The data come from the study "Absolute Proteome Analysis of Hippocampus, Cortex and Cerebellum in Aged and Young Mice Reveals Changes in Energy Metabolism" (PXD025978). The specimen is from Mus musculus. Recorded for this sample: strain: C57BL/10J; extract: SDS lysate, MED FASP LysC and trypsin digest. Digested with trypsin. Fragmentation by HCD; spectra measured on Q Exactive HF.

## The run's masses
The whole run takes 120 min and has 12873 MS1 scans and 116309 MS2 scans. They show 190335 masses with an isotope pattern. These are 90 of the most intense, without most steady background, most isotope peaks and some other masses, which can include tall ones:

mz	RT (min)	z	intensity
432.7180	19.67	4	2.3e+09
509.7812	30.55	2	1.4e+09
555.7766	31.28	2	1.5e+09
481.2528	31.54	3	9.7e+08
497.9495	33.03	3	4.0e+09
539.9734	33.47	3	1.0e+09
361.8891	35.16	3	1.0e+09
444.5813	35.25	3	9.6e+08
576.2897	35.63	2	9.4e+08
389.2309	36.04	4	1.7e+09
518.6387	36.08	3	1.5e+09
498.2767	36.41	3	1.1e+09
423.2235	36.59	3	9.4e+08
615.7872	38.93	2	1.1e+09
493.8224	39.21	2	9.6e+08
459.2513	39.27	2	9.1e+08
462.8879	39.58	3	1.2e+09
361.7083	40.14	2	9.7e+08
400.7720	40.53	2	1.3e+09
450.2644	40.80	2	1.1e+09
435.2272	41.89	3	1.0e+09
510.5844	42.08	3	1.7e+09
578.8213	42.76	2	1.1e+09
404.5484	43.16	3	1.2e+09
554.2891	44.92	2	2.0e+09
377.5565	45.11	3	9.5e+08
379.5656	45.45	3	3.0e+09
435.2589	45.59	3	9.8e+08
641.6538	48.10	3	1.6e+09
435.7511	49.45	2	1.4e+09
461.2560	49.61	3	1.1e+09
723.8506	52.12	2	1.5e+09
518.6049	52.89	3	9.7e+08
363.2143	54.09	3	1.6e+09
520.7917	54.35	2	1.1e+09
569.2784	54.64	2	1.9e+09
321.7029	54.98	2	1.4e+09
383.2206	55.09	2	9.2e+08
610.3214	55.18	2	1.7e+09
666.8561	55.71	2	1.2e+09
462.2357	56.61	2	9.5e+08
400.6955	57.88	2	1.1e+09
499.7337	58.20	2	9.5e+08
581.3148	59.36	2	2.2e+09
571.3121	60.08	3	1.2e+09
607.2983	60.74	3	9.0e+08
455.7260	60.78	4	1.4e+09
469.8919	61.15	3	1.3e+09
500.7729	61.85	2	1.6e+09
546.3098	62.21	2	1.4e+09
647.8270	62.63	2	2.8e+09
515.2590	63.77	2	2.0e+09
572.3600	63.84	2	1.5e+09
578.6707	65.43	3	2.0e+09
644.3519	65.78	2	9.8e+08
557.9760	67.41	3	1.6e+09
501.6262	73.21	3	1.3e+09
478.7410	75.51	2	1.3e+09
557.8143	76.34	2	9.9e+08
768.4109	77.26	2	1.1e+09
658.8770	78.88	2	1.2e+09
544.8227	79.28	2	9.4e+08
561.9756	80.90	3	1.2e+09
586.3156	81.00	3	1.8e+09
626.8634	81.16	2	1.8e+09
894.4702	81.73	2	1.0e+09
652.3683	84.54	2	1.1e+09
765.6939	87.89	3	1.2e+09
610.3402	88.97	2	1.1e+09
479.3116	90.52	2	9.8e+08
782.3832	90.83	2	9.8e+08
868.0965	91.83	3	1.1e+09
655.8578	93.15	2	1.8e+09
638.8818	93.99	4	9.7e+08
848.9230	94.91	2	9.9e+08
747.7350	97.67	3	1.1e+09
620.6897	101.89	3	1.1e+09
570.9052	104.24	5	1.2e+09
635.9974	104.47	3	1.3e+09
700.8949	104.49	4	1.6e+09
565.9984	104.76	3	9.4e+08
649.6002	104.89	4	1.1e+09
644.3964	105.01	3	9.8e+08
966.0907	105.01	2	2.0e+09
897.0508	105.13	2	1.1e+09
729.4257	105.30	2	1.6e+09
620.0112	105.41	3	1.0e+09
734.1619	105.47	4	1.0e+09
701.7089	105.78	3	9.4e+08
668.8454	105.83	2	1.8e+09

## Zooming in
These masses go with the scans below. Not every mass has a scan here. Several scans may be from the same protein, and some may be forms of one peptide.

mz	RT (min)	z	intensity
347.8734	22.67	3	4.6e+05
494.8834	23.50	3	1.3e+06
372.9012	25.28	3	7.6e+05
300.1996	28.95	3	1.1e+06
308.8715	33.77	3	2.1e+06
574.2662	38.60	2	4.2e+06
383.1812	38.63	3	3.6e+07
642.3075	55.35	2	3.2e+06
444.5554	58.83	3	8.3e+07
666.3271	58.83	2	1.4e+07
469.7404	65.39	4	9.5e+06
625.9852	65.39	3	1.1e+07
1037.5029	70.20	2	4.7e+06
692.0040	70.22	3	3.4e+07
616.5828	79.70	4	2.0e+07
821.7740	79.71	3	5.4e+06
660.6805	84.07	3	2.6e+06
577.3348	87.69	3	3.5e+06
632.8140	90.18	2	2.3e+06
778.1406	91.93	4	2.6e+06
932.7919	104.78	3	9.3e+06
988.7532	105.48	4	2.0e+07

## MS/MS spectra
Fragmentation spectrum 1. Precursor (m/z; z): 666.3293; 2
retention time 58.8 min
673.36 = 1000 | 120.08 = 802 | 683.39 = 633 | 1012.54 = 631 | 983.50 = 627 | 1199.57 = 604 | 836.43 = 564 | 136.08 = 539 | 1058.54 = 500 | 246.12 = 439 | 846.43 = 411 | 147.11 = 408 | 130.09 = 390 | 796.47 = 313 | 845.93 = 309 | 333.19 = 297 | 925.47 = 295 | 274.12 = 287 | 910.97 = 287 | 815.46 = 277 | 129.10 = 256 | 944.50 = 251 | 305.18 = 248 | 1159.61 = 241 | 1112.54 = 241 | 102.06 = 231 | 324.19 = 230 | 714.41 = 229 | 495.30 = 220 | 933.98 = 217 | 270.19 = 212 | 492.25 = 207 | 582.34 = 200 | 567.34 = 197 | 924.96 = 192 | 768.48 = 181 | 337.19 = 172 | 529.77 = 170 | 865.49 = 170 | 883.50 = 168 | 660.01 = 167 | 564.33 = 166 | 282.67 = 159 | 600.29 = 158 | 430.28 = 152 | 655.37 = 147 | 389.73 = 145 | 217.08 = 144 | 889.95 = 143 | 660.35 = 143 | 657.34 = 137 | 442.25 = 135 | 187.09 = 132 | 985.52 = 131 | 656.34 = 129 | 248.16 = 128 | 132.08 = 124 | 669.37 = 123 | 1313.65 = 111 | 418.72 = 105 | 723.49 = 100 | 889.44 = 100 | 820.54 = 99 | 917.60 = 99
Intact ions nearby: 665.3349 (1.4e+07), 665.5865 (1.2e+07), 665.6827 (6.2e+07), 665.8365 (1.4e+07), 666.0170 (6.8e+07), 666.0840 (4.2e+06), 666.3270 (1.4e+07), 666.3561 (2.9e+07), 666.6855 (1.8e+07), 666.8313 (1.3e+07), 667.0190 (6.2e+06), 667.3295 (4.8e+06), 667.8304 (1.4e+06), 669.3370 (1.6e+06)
Peak assignments: y4 430.28, y5 +H 567.34, y6 +F 714.41, y7 +T 815.46, y8 +E 944.50, y9 +N 1058.54, y9^2+ 529.77, b2 +SW 274.12, a2 246.12, Imm-E 102.06, Imm-F 120.08
Sequence: SWNETFHARLA
Conf.: 99%

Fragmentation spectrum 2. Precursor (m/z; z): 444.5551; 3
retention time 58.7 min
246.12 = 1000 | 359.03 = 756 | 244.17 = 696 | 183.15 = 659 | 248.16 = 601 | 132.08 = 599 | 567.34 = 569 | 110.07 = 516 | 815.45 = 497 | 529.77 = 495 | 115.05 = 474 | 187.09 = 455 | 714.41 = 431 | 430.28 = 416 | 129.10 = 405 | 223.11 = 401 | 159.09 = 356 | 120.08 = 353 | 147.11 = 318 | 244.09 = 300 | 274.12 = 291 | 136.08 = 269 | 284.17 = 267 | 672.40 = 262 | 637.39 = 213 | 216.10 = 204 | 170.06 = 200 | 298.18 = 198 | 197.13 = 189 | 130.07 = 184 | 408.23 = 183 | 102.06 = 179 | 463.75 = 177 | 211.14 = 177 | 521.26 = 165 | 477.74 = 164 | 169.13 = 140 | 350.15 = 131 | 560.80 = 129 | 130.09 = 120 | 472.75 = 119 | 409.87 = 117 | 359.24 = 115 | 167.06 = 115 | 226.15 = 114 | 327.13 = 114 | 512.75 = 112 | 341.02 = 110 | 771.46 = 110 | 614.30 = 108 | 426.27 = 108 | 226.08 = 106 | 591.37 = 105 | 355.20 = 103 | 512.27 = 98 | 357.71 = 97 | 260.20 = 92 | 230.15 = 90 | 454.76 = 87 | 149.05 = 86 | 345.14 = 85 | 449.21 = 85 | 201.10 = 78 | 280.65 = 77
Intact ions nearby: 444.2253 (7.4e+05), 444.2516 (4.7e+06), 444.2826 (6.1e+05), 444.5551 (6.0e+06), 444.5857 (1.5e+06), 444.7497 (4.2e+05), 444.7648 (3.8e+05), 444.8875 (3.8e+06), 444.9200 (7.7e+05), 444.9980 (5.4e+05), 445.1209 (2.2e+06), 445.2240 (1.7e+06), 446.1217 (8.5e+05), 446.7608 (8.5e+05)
The same neutral mass as scan 1, in a different charge state and at about the same time. The peaks in common include scan 1's b2, y4, y5, y6, y7 and y9^2+.
Peak assignments: y3 +RLA 359.24, y4 +A 430.28, y5 +H 567.34, y5^2+ 284.17, y6 +F 714.41, y6^2+ 357.71, y7 +T 815.45, y7^2+ 408.23, y8^2+ +E 472.75, y9^2+ +N 529.77, b2 +SW 274.12, y8-H2O^2+ 463.75, y9-NH3^2+ 521.26, y10-NH3^2+ 614.30, a2 246.12, int(NET-H2O) 327.13, int(NET) 345.14, Imm-E 102.06, Imm-H 110.07, Imm-F 120.08, Imm-W 159.09
Sequence: SWNETFHARLA
Conf.: 99%

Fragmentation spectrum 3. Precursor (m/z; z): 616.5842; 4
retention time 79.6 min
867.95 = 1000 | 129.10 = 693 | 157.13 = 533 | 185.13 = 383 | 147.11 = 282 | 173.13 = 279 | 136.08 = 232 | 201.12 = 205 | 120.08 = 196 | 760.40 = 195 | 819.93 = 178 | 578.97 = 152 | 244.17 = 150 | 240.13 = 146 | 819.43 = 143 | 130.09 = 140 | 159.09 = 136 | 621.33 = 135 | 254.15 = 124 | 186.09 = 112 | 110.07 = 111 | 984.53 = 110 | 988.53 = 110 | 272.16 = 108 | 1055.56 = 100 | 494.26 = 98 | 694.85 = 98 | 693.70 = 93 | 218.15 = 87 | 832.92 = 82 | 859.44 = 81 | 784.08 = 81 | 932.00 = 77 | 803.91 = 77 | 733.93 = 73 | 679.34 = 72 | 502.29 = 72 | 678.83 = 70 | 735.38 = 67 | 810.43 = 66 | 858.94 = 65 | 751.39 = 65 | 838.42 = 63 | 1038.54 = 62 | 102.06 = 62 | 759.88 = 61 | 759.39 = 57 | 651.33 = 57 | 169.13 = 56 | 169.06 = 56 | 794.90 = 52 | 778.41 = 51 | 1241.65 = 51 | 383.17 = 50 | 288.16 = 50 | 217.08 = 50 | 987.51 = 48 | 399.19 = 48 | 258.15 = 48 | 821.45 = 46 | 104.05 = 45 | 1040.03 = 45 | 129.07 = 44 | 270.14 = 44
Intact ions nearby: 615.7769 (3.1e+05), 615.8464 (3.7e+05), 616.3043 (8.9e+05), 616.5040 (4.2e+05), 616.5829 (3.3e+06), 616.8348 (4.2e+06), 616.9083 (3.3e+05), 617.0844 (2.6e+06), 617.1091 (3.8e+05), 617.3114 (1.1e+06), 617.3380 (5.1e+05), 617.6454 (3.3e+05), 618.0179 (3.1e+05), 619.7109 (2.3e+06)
Peak assignments: y1 +K 147.11, y2 +A 218.15, y8 984.53, y9 +A 1055.56, y10 +W 1241.65, y10^2+ 621.33, y11^2+ +D 678.83, y12^2+ +I 735.38, y14^2+ +PA 819.43, y15^2+ +P 867.95, y15^3+ 578.97, y16^2+ +K 932.00, y18^3+ +SE 693.70, y20^3+ +SL 760.40, y21^3+ +A 784.08, b2 +LA 185.13, b3 +S 272.16, y1-H2O 129.10, y1-NH3 130.09, y2-NH3 201.12, y9-NH3 1038.54, y15-H2O^2+ 858.94, y15-NH3^2+ 859.44, y17-H2O^2+ 987.51, b3-H2O 254.15, a2 157.13, a3 244.17, int(AN) 186.09, int(SE) 217.08, int(EK-H2O) 240.13, int(EK) 258.15, int(SLS-H2O) 270.14, int(SLS) 288.16, int(PPAID) 494.26, Imm-E 102.06, Imm-Y 136.08, Imm-W 159.09, y11^2+ 13C 679.34, y14^2+ 13C 819.93
Sequence: LASLSEKPPAIDWAYYRANVAK
Conf.: 99%

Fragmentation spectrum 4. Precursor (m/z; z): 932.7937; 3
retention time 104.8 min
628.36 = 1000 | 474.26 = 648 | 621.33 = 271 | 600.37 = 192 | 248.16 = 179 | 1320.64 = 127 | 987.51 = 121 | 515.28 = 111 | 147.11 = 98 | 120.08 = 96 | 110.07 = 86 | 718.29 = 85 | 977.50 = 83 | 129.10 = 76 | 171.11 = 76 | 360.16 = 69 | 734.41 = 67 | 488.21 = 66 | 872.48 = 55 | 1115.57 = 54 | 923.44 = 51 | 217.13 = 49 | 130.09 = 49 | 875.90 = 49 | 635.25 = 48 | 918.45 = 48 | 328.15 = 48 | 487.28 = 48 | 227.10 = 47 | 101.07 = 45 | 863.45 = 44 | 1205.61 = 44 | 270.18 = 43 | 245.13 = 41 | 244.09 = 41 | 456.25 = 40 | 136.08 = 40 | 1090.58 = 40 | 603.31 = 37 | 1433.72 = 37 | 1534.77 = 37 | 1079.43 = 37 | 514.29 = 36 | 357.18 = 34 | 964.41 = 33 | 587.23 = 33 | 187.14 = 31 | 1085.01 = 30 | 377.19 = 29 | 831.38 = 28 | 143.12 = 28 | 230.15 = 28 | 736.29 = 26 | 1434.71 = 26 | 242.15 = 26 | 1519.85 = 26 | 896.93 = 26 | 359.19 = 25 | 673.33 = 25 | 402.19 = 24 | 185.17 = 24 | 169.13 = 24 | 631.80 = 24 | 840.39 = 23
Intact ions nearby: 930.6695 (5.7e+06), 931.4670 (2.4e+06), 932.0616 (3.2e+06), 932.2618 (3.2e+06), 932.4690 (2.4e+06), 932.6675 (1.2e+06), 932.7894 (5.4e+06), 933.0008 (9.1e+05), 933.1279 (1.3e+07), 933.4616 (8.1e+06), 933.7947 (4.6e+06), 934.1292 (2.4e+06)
Peak assignments: y1 +K 147.11, y2 +T 248.16, y4 +PE 474.26, y5 +F 621.33, y6 +I 734.41, y7 +E 863.45, y8 +N 977.50, y9 +L 1090.58, y10 +D 1205.61, y11 +D 1320.64, y12 +I 1433.72, y13 +T 1534.77, y18^2+ 1085.01, b3 +MRN 402.19, b4 +I 515.28, b5 +I 628.36, b7 +PF 872.48, b8 +D 987.51, b9 +Q 1115.57, b10^2+ +M[Oxidation] 631.80, y1-H2O 129.10, y1-NH3 130.09, y2-H2O 230.15, y3-H2O 359.19, y4-H2O 456.25, b11-H2O^2+ 673.33, a4 487.28, a5 600.37, int(PF-CO) 217.13, int(PE) 227.10, int(DQ) 244.09, int(PF) 245.13, int(PET) 328.15, int(LNE) 357.18, int(PFD) 360.16, int(PFDQ) 488.21, int(PFDQM[Oxidation]) 635.25, Imm-Q 101.07, Imm-F 120.08
Sequence: MRNIIPFDQM[Oxidation]TIDDLNEIFPETK
Conf.: 99%

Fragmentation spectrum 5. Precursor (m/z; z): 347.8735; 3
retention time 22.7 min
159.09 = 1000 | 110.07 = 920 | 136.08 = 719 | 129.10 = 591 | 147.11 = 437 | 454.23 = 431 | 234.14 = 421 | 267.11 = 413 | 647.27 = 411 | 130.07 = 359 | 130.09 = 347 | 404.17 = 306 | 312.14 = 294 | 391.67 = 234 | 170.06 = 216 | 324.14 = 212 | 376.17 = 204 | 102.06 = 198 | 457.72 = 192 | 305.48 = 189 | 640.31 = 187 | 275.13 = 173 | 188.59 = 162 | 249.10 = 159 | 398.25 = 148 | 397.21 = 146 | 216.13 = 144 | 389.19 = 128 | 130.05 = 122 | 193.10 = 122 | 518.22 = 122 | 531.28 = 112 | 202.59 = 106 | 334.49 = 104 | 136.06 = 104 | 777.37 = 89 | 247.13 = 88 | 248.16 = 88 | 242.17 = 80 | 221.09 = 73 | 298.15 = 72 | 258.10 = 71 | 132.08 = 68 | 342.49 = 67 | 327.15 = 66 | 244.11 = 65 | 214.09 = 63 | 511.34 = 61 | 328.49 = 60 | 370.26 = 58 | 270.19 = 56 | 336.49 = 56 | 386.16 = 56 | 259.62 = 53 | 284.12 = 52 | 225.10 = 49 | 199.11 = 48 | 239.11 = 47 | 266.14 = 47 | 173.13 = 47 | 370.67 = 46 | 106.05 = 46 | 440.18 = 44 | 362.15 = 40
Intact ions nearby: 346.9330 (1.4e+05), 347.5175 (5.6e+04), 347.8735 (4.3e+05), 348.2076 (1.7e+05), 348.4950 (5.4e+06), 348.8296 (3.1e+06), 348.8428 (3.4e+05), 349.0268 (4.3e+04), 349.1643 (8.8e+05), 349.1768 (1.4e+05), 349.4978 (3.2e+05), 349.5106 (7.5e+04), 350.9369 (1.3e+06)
Peak assignments: y1 +K 147.11, y2 +T 248.16, y5 +PAD 531.28, y5^2+ 266.14, b2 +IR 270.19, b3 +Q 398.25, b4 +L 511.34, y1-H2O 129.10, y1-NH3 130.09, a3 370.26
Sequence: IRQLPADTK
Conf.: 90%

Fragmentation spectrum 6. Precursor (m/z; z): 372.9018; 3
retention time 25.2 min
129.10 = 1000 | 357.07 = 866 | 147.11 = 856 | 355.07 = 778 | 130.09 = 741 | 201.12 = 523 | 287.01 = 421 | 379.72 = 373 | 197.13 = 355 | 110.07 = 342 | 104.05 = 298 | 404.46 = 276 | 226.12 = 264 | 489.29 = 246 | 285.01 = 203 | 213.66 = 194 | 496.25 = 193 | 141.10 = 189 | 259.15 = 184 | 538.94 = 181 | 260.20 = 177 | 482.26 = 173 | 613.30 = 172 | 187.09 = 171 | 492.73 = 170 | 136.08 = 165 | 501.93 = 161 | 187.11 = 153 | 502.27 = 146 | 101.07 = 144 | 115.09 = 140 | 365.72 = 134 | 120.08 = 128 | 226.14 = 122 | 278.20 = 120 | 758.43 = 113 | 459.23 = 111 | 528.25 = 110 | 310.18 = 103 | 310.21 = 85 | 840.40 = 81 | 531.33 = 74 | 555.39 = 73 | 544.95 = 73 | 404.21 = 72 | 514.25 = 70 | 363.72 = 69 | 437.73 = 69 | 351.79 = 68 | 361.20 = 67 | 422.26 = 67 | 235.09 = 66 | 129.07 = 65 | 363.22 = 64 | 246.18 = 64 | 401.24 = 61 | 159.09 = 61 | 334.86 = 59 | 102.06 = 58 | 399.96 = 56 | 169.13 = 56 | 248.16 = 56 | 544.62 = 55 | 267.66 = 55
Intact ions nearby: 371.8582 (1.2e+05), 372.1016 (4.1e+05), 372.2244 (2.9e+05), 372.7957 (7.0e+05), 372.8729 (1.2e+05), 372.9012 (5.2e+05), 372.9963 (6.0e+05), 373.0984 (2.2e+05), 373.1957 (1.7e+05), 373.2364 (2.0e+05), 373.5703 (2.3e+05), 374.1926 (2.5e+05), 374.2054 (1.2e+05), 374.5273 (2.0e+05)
Peak assignments: y1 +K 147.11, y2 +V 246.18, y5 +PVI 555.39, y5^2+ 278.20, b3 +HKP 363.22, b7 758.43, b7^2+ 379.72, y1-H2O 129.10, y1-NH3 130.09, int(PVI) 310.21, Imm-Q 101.07, Imm-H 110.07
Sequence: HKPQAPVIVK
Conf.: 99%

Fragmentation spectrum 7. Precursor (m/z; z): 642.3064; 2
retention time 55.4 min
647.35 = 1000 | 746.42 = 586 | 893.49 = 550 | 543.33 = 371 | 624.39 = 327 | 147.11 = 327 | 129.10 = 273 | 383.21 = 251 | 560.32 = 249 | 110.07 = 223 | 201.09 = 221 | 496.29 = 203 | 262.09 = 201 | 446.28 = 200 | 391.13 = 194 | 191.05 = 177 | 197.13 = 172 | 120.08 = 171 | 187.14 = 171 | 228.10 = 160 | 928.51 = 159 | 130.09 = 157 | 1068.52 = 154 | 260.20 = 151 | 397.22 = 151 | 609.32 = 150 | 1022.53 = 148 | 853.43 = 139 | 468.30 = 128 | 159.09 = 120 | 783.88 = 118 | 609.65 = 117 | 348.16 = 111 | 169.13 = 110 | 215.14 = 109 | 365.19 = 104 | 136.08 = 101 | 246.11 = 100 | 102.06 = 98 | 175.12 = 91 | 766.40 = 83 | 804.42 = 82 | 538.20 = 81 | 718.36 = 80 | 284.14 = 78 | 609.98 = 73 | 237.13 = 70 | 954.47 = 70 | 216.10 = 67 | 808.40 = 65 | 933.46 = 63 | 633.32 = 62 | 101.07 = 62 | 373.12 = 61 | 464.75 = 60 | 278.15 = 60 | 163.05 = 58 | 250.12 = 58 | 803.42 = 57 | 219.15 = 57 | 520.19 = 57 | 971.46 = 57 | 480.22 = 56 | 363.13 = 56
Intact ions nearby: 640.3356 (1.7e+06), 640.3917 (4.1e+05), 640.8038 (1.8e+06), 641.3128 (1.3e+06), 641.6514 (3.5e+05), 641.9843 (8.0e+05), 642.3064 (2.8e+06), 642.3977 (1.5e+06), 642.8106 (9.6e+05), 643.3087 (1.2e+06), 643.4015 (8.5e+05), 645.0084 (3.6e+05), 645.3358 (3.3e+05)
Peak assignments: y1 +R 175.12, y5 560.32, y6 +S 647.35, y7 +V 746.42, y8 +F 893.49, y9 +E 1022.53, b2 +SC 191.05, b3 +A 262.09, b4 +E 391.13, b5 +F 538.20, b4-H2O 373.12, b5-H2O 520.19, a2 163.05, a4 363.13, int(AEF) 348.16, Imm-Q 101.07, Imm-E 102.06, Imm-F 120.08
Sequence: SCAEFVSGSQLR
Conf.: 99%

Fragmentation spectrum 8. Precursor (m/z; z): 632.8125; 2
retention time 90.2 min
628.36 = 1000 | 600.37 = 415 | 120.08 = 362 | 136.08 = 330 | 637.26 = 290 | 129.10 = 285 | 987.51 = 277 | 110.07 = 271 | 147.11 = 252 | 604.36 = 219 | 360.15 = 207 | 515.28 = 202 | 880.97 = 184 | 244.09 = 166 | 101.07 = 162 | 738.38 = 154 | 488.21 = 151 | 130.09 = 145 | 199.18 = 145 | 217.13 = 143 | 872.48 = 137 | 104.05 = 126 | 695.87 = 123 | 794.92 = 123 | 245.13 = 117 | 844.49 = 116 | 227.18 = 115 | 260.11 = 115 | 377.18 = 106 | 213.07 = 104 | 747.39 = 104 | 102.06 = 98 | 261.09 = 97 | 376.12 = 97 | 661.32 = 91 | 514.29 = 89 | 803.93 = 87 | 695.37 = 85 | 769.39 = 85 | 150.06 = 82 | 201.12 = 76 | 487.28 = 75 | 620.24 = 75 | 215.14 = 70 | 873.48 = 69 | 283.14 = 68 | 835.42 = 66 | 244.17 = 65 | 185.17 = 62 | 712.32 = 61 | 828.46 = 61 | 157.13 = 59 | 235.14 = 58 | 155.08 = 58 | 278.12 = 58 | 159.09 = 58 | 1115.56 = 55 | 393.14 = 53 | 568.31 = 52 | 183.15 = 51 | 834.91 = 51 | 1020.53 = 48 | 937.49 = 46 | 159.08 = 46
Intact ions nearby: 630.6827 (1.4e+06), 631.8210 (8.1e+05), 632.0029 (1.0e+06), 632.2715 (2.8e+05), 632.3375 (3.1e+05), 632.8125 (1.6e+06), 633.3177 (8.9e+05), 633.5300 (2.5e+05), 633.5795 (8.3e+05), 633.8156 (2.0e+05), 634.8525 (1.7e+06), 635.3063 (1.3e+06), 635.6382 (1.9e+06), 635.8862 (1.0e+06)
Compared with scan 4, the neutral mass is about 1531.75 Da lighter. Shared peaks include that scan's b4, b5, b7, b8 and b9.
Peak assignments: y1 +M 150.06, y2 +Q 278.12, y3 +D 393.14, y5 +PF 637.26, b4 515.28, b5 +I 628.36, b7 +PF 872.48, b8 +D 987.51, b9 +Q 1115.56, y2-H2O 260.11, y2-NH3 261.09, y3-NH3 376.12, y5-NH3 620.24, a4 487.28, a5 600.37, a7 844.49, int(PFD) 360.15, int(PFDQ) 488.21, Imm-Q 101.07, Imm-M 104.05, Imm-F 120.08
Sequence: MRNIIPFDQM
Conf.: 99%

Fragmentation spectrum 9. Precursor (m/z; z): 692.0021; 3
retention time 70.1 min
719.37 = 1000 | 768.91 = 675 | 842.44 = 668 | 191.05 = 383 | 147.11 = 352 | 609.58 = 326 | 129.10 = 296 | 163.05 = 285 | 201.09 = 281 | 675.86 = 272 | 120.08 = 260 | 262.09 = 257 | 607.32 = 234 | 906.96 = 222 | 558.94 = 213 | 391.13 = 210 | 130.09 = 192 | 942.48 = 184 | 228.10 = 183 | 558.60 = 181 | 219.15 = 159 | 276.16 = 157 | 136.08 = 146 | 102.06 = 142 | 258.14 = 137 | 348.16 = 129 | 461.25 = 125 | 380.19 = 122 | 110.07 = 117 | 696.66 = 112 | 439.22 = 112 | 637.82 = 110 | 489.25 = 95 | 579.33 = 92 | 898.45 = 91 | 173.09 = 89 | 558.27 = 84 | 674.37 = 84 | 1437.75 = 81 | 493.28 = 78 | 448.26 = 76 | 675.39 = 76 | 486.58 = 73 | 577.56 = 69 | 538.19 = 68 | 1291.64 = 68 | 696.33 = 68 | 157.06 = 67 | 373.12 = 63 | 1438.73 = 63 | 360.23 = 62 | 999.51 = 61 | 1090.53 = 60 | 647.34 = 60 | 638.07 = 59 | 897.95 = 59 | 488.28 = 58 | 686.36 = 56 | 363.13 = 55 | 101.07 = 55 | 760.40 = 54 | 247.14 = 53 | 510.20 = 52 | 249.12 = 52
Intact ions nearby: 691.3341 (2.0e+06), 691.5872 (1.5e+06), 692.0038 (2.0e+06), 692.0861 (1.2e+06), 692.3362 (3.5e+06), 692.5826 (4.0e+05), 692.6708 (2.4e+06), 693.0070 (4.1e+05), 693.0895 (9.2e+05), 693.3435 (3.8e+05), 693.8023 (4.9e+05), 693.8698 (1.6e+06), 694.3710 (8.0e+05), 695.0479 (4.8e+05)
Relative to scan 7, this peptide measures about 790.39 Da heavier. Recurring here: that scan's b2, b3, b4 and b5.
Peak assignments: y1 +K 147.11, y2 +E 276.16, y3 +Y 439.22, y5 +QE 696.33, y10^2+ 647.34, y11^2+ +G 675.86, y12^2+ +S 719.37, y13^2+ +V 768.91, y14^2+ +F 842.44, y15^2+ +E 906.96, y16^2+ +A 942.48, b2 +SC 191.05, b3 +A 262.09, b4 +E 391.13, b5 +F 538.19, y1-H2O 129.10, y1-NH3 130.09, y2-H2O 258.14, y13-NH3^2+ 760.40, y15-H2O^2+ 897.95, y15-NH3^2+ 898.45, b4-H2O 373.12, a2 163.05, a4 363.13, a5 510.20, int(AE-CO) 173.09, int(AE) 201.09, int(FV-CO) 219.15, int(FV) 247.14, int(AEF) 348.16, Imm-Q 101.07, Imm-E 102.06, Imm-F 120.08, Imm-Y 136.08
Sequence: SCAEFVSGSQLRIQEYEK
Conf.: 99%

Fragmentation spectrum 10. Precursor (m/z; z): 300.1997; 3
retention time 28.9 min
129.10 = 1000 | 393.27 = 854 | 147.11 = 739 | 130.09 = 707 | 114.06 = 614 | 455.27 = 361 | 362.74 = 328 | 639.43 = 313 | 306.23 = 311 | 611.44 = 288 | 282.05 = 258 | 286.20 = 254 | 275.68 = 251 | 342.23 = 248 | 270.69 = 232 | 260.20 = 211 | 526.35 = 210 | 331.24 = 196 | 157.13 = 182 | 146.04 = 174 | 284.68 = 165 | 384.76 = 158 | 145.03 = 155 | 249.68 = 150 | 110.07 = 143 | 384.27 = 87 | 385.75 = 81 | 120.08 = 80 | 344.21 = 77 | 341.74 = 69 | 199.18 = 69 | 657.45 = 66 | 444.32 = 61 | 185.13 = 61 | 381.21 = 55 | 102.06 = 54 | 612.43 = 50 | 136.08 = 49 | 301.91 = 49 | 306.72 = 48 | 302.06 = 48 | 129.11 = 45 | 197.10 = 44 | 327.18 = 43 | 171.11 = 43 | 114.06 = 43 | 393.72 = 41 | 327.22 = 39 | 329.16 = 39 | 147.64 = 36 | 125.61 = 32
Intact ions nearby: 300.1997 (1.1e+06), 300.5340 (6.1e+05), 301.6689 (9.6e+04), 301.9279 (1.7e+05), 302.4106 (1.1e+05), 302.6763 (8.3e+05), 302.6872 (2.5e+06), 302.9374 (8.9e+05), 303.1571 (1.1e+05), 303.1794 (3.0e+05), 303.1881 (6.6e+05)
Peak assignments: y1 +K 147.11, y2 +L 260.20, y3 +A 331.24, y4 +L 444.32, y7^2+ +GRK 393.27, b1 +[Acetyl]-A 114.06, b3 +GR 327.18, b4 +K 455.27, b5^2+ +L 284.68, y1-H2O 129.10, y1-NH3 130.09, y7-NH3^2+ 384.76, b5-H2O^2+ 275.68, int(LA-CO) 157.13, int(LA) 185.13, int(GRK) 342.23, Imm-R 129.11
Sequence: [Acetyl]-AGRKLALK
Conf.: 99%

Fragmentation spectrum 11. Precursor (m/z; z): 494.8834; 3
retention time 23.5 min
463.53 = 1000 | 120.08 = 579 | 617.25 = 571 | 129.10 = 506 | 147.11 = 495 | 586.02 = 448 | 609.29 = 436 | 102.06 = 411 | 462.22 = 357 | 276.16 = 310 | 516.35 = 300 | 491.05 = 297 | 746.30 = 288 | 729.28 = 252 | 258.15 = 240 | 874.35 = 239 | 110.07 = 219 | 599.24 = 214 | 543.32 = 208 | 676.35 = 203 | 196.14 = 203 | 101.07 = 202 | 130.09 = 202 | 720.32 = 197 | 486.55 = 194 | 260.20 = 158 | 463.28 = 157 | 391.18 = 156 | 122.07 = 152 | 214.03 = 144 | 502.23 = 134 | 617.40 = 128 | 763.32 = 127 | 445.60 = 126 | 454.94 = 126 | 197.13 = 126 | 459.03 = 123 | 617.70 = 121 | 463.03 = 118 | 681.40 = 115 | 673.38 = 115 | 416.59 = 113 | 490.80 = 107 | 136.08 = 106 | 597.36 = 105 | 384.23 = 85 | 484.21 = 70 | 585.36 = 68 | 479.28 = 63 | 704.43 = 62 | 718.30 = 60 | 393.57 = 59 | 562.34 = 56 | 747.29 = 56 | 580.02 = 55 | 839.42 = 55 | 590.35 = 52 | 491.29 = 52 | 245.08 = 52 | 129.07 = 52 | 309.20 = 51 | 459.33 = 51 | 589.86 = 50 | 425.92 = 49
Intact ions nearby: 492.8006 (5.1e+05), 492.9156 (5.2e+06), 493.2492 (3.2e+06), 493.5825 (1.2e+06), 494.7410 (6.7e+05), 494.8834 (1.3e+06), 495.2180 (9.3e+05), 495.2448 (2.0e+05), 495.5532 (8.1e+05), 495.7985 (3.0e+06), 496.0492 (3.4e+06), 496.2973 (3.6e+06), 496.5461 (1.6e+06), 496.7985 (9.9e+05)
Peak assignments: y1 +K 147.11, y2 +E 276.16, y3 +D 391.18, y4 +A 462.22, y5 +F 609.29, b4 502.23, b5 +D 617.25, b6 +E 746.30, b7 +Q 874.35, y1-H2O 129.10, y1-NH3 130.09, y2-H2O 258.15, y6-NH3 720.32, b4-H2O 484.21, a1 102.06, a6 718.30, int(DE) 245.08, Imm-Q 101.07, Imm-F 120.08
Sequence: ERTDDEQFADEK
Conf.: 99%

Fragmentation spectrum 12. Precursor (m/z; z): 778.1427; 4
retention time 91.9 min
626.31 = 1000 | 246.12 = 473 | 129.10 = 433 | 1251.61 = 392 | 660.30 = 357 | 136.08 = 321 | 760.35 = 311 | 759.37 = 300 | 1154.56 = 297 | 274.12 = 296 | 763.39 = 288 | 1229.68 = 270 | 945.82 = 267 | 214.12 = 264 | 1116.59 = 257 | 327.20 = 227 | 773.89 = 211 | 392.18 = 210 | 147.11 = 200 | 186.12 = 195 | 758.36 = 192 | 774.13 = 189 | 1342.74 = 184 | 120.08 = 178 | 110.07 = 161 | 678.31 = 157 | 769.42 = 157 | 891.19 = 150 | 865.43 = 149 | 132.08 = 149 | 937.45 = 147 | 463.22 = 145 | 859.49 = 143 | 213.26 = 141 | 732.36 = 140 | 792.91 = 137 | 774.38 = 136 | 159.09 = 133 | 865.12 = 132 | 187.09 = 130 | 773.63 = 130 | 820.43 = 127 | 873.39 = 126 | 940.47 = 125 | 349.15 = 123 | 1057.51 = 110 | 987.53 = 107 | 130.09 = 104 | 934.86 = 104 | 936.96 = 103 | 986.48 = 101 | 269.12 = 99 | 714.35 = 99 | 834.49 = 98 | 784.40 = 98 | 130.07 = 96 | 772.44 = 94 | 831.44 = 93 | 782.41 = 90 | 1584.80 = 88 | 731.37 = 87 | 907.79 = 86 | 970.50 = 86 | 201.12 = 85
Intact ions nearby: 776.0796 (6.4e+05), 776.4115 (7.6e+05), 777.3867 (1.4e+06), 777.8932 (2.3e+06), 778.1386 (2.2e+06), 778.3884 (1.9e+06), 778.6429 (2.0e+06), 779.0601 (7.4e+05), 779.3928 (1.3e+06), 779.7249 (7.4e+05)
Peak assignments: y5 758.36, y6 +D 873.39, y7 +I 986.48, y8 +A 1057.51, y9 +P 1154.56, y10 +P 1251.61, y10^2+ 626.31, y23^3+ 907.79, y24^3+ +N 945.82, b2 +SW 274.12, b15^2+ 865.43, b21^3+ 784.40, a2 246.12, precursor-NH3^4+ 773.63, Imm-H 110.07, Imm-F 120.08, Imm-Y 136.08, Imm-W 159.09, y5 13C 759.37, precursor-NH3^4+ 13C 773.89, precursor-NH3^4+ 13C2 774.13, precursor-NH3^4+ 13C3 774.38
Sequence: SWNETFHARLASLSEKPPAIDWAYYR picked at isotope +1
Conf.: 90%

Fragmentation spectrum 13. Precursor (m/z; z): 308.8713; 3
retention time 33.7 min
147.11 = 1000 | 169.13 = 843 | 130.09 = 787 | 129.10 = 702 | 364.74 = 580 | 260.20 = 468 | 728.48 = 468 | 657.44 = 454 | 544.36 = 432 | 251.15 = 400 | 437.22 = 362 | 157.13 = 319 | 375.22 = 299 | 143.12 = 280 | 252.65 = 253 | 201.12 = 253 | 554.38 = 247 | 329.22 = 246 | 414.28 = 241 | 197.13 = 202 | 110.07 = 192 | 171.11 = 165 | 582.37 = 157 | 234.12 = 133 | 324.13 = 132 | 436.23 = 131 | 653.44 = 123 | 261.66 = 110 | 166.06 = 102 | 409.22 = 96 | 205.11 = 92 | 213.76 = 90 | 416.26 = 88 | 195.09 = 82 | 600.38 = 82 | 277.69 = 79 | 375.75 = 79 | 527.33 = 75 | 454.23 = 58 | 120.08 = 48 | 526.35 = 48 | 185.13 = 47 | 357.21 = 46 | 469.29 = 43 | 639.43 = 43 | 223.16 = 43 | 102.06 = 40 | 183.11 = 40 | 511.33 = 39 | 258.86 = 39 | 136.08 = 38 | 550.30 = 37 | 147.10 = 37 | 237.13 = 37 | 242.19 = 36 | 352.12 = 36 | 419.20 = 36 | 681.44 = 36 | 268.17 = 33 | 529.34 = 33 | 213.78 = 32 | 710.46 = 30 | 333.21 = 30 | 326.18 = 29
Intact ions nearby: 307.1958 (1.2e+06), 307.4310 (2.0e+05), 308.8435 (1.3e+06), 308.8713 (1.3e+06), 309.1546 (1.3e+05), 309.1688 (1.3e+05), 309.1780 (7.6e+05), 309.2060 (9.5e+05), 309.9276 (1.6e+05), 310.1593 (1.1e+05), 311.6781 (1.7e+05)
Peak assignments: y1 +K 147.11, y2 +I 260.20, y5 +ARG 544.36, y6 +L 657.44, y6^2+ 329.22, y7 +A 728.48, y7^2+ 364.74, y8^2+ +V 414.28, b2 +PV 197.13, b3 +A 268.17, b7^2+ 333.21, y1-H2O 129.10, y1-NH3 130.09, y2-H2O 242.19, y5-NH3 527.33, a2 169.13, int(VA-CO) 143.12, int(AL-CO) 157.13, int(VA) 171.11, int(AL) 185.13
Sequence: PVALARGIK
Conf.: 99%

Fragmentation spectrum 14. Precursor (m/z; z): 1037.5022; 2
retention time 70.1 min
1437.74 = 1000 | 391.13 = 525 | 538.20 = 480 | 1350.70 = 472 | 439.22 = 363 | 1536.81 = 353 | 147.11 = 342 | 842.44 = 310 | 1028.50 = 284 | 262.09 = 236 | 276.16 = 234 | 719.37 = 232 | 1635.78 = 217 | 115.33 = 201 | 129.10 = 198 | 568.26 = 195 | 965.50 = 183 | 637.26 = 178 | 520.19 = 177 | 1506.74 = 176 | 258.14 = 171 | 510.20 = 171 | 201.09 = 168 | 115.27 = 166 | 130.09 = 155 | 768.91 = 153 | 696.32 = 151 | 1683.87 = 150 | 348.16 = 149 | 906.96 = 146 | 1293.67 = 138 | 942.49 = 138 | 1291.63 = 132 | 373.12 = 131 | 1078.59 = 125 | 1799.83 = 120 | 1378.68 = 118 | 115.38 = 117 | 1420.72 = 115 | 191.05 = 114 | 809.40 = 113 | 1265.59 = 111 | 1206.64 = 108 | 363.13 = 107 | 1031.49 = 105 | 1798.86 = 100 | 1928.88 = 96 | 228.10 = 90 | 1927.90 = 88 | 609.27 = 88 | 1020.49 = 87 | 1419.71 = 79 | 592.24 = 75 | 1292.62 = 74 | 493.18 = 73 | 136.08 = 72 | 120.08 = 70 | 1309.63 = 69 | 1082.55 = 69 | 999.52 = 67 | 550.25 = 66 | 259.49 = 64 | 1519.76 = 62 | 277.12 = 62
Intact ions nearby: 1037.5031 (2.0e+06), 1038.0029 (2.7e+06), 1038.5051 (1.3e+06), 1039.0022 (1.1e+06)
Same neutral mass as scan 9, at another charge and at about the same time. Shared peaks include scan 9's y2, y3, y5, y12^2+, y13^2+, y14^2+, y15^2+ and y16^2+.
Peak assignments: y1 +K 147.11, y2 +E 276.16, y3 +Y 439.22, y4 +E 568.26, y5 +Q 696.32, y6 +I 809.40, y7 +R 965.50, y8 +L 1078.59, y9 +Q 1206.64, y10 +S 1293.67, y11 +G 1350.70, y12 +S 1437.74, y12^2+ 719.37, y13 +V 1536.81, y13^2+ 768.91, y14 +F 1683.87, y14^2+ 842.44, y15^2+ +E 906.96, y16^2+ +A 942.49, b2 +SC 191.05, b3 +A 262.09, b4 +E 391.13, b5 +F 538.20, b6 +V 637.26, b12 1265.59, b13 +I 1378.68, b14 +Q 1506.74, b15 +E 1635.78, b16 +Y 1798.86, b17 +E 1927.90, y1-H2O 129.10, y1-NH3 130.09, y2-H2O 258.14, y4-H2O 550.25, y12-H2O 1419.71, y12-NH3 1420.72, b4-H2O 373.12, b5-H2O 520.19, a4 363.13, a5 510.20, a6 609.27, precursor-H2O^2+ 1028.50, int(AE) 201.09, int(EF) 277.12, int(AEF) 348.16, Imm-F 120.08, Imm-Y 136.08
Sequence: SCAEFVSGSQLRIQEYEK
Conf.: 99%

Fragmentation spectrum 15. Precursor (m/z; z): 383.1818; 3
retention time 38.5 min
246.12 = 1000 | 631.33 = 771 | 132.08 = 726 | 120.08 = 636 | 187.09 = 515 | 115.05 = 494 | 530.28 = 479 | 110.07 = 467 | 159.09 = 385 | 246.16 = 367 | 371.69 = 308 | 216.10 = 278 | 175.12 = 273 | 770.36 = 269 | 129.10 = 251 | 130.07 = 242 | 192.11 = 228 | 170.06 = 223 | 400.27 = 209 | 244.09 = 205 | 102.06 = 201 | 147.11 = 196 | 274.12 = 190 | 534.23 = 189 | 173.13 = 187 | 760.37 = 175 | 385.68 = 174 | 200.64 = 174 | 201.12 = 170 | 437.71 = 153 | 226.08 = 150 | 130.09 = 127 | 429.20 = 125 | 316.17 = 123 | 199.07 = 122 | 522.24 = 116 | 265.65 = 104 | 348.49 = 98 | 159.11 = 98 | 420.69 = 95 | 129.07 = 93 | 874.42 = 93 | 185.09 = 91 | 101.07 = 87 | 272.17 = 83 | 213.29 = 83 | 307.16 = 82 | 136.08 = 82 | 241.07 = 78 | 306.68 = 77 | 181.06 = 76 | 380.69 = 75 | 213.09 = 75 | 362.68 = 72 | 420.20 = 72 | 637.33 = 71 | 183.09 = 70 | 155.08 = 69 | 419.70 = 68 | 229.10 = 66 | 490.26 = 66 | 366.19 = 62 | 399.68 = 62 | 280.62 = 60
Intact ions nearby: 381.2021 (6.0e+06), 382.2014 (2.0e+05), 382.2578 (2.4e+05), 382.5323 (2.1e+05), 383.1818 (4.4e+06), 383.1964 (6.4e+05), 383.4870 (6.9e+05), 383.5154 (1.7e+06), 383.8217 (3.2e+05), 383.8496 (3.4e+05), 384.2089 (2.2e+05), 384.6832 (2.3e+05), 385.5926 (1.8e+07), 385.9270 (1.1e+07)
Against scan 2, this peptide measures about 184.12 Da lighter. The peaks in common include that scan's b2. Shifted by that mass, divided by the ion's charge: scan 2's y3 to 175.12 (y1 here), y4 to 246.16 (y2 here), y5^2+ to 192.11 (y3^2+ here), y6 to 530.28 (y4 here), y6^2+ to 265.65 (y4^2+ here).
Peak assignments: y1 +R 175.12, y2 +A 246.16, y3^2+ +H 192.11, y4 +F 530.28, y4^2+ 265.65, y5 +T 631.33, y5^2+ 316.17, y6 +E 760.37, y6^2+ 380.69, y7 +N 874.42, y7^2+ 437.71, b2 +SW 274.12, y3-NH3 366.19, y5-H2O^2+ 307.16, y6-H2O^2+ 371.69, y7-NH3^2+ 429.20, y8-NH3^2+ 522.24, a2 246.12, int(NE-CO) 216.10, int(NE-H2O) 226.08, int(NE) 244.09, Imm-E 102.06, Imm-H 110.07, Imm-F 120.08, Imm-W 159.09
Sequence: SWNETFHAR
Conf.: 99%

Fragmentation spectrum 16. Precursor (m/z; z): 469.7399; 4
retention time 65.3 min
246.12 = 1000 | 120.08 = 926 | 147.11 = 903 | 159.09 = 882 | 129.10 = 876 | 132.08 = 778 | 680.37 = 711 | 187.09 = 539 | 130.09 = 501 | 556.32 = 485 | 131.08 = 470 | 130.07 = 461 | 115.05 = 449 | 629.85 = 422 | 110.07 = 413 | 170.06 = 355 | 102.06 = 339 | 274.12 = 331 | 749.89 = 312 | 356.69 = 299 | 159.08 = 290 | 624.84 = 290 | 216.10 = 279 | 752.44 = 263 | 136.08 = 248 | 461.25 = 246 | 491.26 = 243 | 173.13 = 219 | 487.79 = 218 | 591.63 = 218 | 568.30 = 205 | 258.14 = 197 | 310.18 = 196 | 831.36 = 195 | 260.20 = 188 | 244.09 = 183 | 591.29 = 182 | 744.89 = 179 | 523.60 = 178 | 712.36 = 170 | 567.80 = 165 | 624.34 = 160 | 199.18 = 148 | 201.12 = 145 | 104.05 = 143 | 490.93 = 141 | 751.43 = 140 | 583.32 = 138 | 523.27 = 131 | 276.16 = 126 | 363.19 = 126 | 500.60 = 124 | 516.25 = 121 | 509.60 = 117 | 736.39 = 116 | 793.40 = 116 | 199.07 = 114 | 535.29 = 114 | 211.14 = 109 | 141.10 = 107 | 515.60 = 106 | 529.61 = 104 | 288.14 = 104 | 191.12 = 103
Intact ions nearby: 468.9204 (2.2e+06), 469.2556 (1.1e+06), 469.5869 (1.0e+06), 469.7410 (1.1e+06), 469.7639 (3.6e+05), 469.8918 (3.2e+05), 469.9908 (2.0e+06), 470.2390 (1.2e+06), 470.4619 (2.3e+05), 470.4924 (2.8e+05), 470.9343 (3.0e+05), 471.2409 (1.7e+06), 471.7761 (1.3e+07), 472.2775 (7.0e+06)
Relative to scan 2, this peptide measures about 544.29 Da heavier. Shared peaks include that scan's b2. Shifted by that mass, divided by the ion's charge: scan 2's y5^2+ to 556.32 (y10^2+ here), y6^2+ to 629.85 (y11^2+ here), y7^2+ to 680.37 (y12^2+ here), y8^2+ to 744.89 (y13^2+ here).
Peak assignments: y1 +K 147.11, y2 +E 276.16, y3 +S 363.19, y9^2+ 487.79, y10^2+ +H 556.32, y11^2+ +F 629.85, y12^2+ +T 680.37, y13^2+ +E 744.89, b2 +SW 274.12, y1-H2O 129.10, y1-NH3 130.09, y2-H2O 258.14, y14-NH3^2+ 793.40, a2 246.12, int(AS-CO) 131.08, int(AS) 159.08, int(SL-CO) 173.13, int(SL) 201.12, int(NE-CO) 216.10, int(NE) 244.09, Imm-E 102.06, Imm-H 110.07, Imm-F 120.08, Imm-W 159.09
Sequence: SWNETFHARLASLSEK
Conf.: 98%

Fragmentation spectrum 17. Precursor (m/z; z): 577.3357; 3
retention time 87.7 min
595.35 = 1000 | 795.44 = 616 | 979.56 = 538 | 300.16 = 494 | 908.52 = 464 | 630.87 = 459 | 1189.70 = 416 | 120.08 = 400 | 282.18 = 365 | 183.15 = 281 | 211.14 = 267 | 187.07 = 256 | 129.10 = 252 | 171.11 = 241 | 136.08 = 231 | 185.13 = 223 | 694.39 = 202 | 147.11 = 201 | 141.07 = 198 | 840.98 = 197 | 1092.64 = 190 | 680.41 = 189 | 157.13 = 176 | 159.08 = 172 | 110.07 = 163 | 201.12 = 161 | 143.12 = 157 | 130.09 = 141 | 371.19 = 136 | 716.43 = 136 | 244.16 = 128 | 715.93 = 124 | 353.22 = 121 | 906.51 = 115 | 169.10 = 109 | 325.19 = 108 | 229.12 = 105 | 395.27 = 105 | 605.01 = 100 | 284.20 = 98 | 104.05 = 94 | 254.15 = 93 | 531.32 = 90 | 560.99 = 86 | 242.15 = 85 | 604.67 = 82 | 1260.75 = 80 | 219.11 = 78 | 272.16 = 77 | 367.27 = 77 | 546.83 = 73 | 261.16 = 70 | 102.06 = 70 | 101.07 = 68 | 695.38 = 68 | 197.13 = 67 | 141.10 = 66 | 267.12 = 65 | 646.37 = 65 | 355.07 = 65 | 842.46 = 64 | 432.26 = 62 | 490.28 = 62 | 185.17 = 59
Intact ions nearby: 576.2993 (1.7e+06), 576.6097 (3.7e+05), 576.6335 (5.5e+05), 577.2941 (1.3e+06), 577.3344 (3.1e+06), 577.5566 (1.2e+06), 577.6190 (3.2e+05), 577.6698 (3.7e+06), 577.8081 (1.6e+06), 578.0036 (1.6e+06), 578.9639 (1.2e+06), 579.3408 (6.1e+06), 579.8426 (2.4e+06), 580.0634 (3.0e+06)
Peak assignments: y1 +K 147.11, y3 +RE 432.26, y4 +V 531.32, y5 +Y 694.39, y6 +T 795.44, y7 +I 908.52, y8 +A 979.56, y8^2+ 490.28, y9 +L 1092.64, y9^2+ 546.83, y10 +P 1189.70, y10^2+ 595.35, y11 +A 1260.75, y11^2+ 630.87, y12^2+ +V 680.41, y13^2+ +A 715.93, b2 +AD 187.07, b3 +L 300.16, b4 +A 371.19, y1-H2O 129.10, y1-NH3 130.09, a2 159.08, a3 272.16, int(AP-CO) 141.10, int(AV-CO) 143.12, int(LA-CO) 157.13, int(AP) 169.10, int(AV) 171.11, int(PL-CO) 183.15, int(LA) 185.13, int(DL-CO) 201.12, int(PL) 211.14, int(DL) 229.12, int(AVA) 242.15, int(APL) 282.18, int(LAV) 284.20, int(APLA) 353.22, int(PLAI) 395.27, Imm-E 102.06, Imm-Y 136.08, y13^2+ 13C 716.43
Sequence: ADLAVAPLAITYVREK
Conf.: 99%

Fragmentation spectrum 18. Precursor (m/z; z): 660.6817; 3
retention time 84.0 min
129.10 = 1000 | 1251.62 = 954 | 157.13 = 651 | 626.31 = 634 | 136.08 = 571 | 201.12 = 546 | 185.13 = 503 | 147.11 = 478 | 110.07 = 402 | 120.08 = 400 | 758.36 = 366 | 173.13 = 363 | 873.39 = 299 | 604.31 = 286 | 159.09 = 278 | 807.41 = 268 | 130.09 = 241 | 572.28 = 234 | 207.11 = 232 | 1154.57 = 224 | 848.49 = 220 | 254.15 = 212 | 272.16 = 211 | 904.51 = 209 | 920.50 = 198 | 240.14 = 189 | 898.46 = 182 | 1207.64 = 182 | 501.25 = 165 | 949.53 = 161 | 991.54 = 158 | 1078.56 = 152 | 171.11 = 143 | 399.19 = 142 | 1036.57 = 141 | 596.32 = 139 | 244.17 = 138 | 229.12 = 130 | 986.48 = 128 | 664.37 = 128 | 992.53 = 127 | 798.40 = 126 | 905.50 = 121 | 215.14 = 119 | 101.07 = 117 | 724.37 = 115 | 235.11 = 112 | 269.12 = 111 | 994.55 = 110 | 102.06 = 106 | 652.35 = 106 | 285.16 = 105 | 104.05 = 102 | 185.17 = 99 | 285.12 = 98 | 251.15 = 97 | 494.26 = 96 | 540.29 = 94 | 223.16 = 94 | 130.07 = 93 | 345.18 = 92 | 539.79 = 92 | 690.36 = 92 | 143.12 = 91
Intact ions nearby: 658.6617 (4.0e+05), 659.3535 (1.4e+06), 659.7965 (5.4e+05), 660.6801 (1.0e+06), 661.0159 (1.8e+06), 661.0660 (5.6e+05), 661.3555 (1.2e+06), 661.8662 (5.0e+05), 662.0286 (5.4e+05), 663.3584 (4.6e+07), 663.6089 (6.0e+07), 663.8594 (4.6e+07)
Relative to scan 3, this peptide measures about 483.28 Da lighter. Shared peaks include scan 3's b2 and b3. Moved by the same mass, divided by the ion's charge: scan 3's y8 to 501.25 (y3 here), y9 to 572.28 (y4 here), y10 to 758.36 (y5 here), y15^2+ to 626.31 (y10^2+ here), y16^2+ to 690.36 (y11^2+ here).
Peak assignments: y3 +YYR 501.25, y4 +A 572.28, y5 +W 758.36, y6 +D 873.39, y7 +I 986.48, y9 +PA 1154.57, y10 +P 1251.62, y10^2+ 626.31, y11^2+ +K 690.36, y13^2+ +SE 798.40, y15^2+ +SL 898.46, b2 +LA 185.13, b3 +S 272.16, b10 994.55, b3-H2O 254.15, b9-H2O 905.50, a2 157.13, a3 244.17, int(SL-CO) 173.13, int(SL) 201.12, int(AY-CO) 207.11, int(ID) 229.12, int(AY) 235.11, int(SEK) 345.18, int(PPAID) 494.26, Imm-E 102.06, Imm-Y 136.08, Imm-W 159.09
Sequence: LASLSEKPPAIDWAYYR
Conf.: 99%

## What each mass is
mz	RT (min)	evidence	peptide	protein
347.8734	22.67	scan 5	IRQLPADTK	Grik2
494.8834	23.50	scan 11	ERTDDEQFADEK	Cab39l
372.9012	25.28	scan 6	HKPQAPVIVK	Grik2
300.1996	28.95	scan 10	[Acetyl]-AGRKLALK	Atp5pd
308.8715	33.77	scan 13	PVALARGIK	Dbt
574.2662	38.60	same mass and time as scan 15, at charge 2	SWNETFHAR	Atp5pd
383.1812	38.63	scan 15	SWNETFHAR	Atp5pd
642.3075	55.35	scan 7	SCAEFVSGSQLR	Atp5pd
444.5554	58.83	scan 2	SWNETFHARLA	Atp5pd
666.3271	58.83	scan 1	SWNETFHARLA	Atp5pd
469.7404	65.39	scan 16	SWNETFHARLASLSEK	Atp5pd
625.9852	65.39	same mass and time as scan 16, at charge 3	SWNETFHARLASLSEK	Atp5pd
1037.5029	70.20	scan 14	SCAEFVSGSQLRIQEYEK	Atp5pd
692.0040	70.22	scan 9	SCAEFVSGSQLRIQEYEK	Atp5pd
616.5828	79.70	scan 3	LASLSEKPPAIDWAYYRANVAK	Atp5pd
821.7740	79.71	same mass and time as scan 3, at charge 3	LASLSEKPPAIDWAYYRANVAK	Atp5pd
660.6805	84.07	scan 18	LASLSEKPPAIDWAYYR	Atp5pd
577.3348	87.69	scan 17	ADLAVAPLAITYVREK	Grik2
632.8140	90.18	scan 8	MRNIIPFDQM	Atp5pd
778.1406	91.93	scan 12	SWNETFHARLASLSEKPPAIDWAYYR picked at isotope +1	Atp5pd
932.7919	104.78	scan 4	MRNIIPFDQM[Oxidation]TIDDLNEIFPETK	Atp5pd
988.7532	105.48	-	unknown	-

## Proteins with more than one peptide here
- Scans 1, 2, 3, 4, 7, 8, 9, 10, 12, 14, 15, 16 and 18: 11 peptides of ATP synthase peripheral stalk subunit d, mitochondrial (Atp5pd, Q9DCX2). These scans cover residues 2-9, 33-63, 100-117 and 122-144 of its 161 residues.
- Scans 5, 6 and 17: 3 peptides of Glutamate receptor ionotropic, kainate 2 (Grik2, P39087). These scans cover residues 201-209, 510-525 and 877-886 of its 908 residues.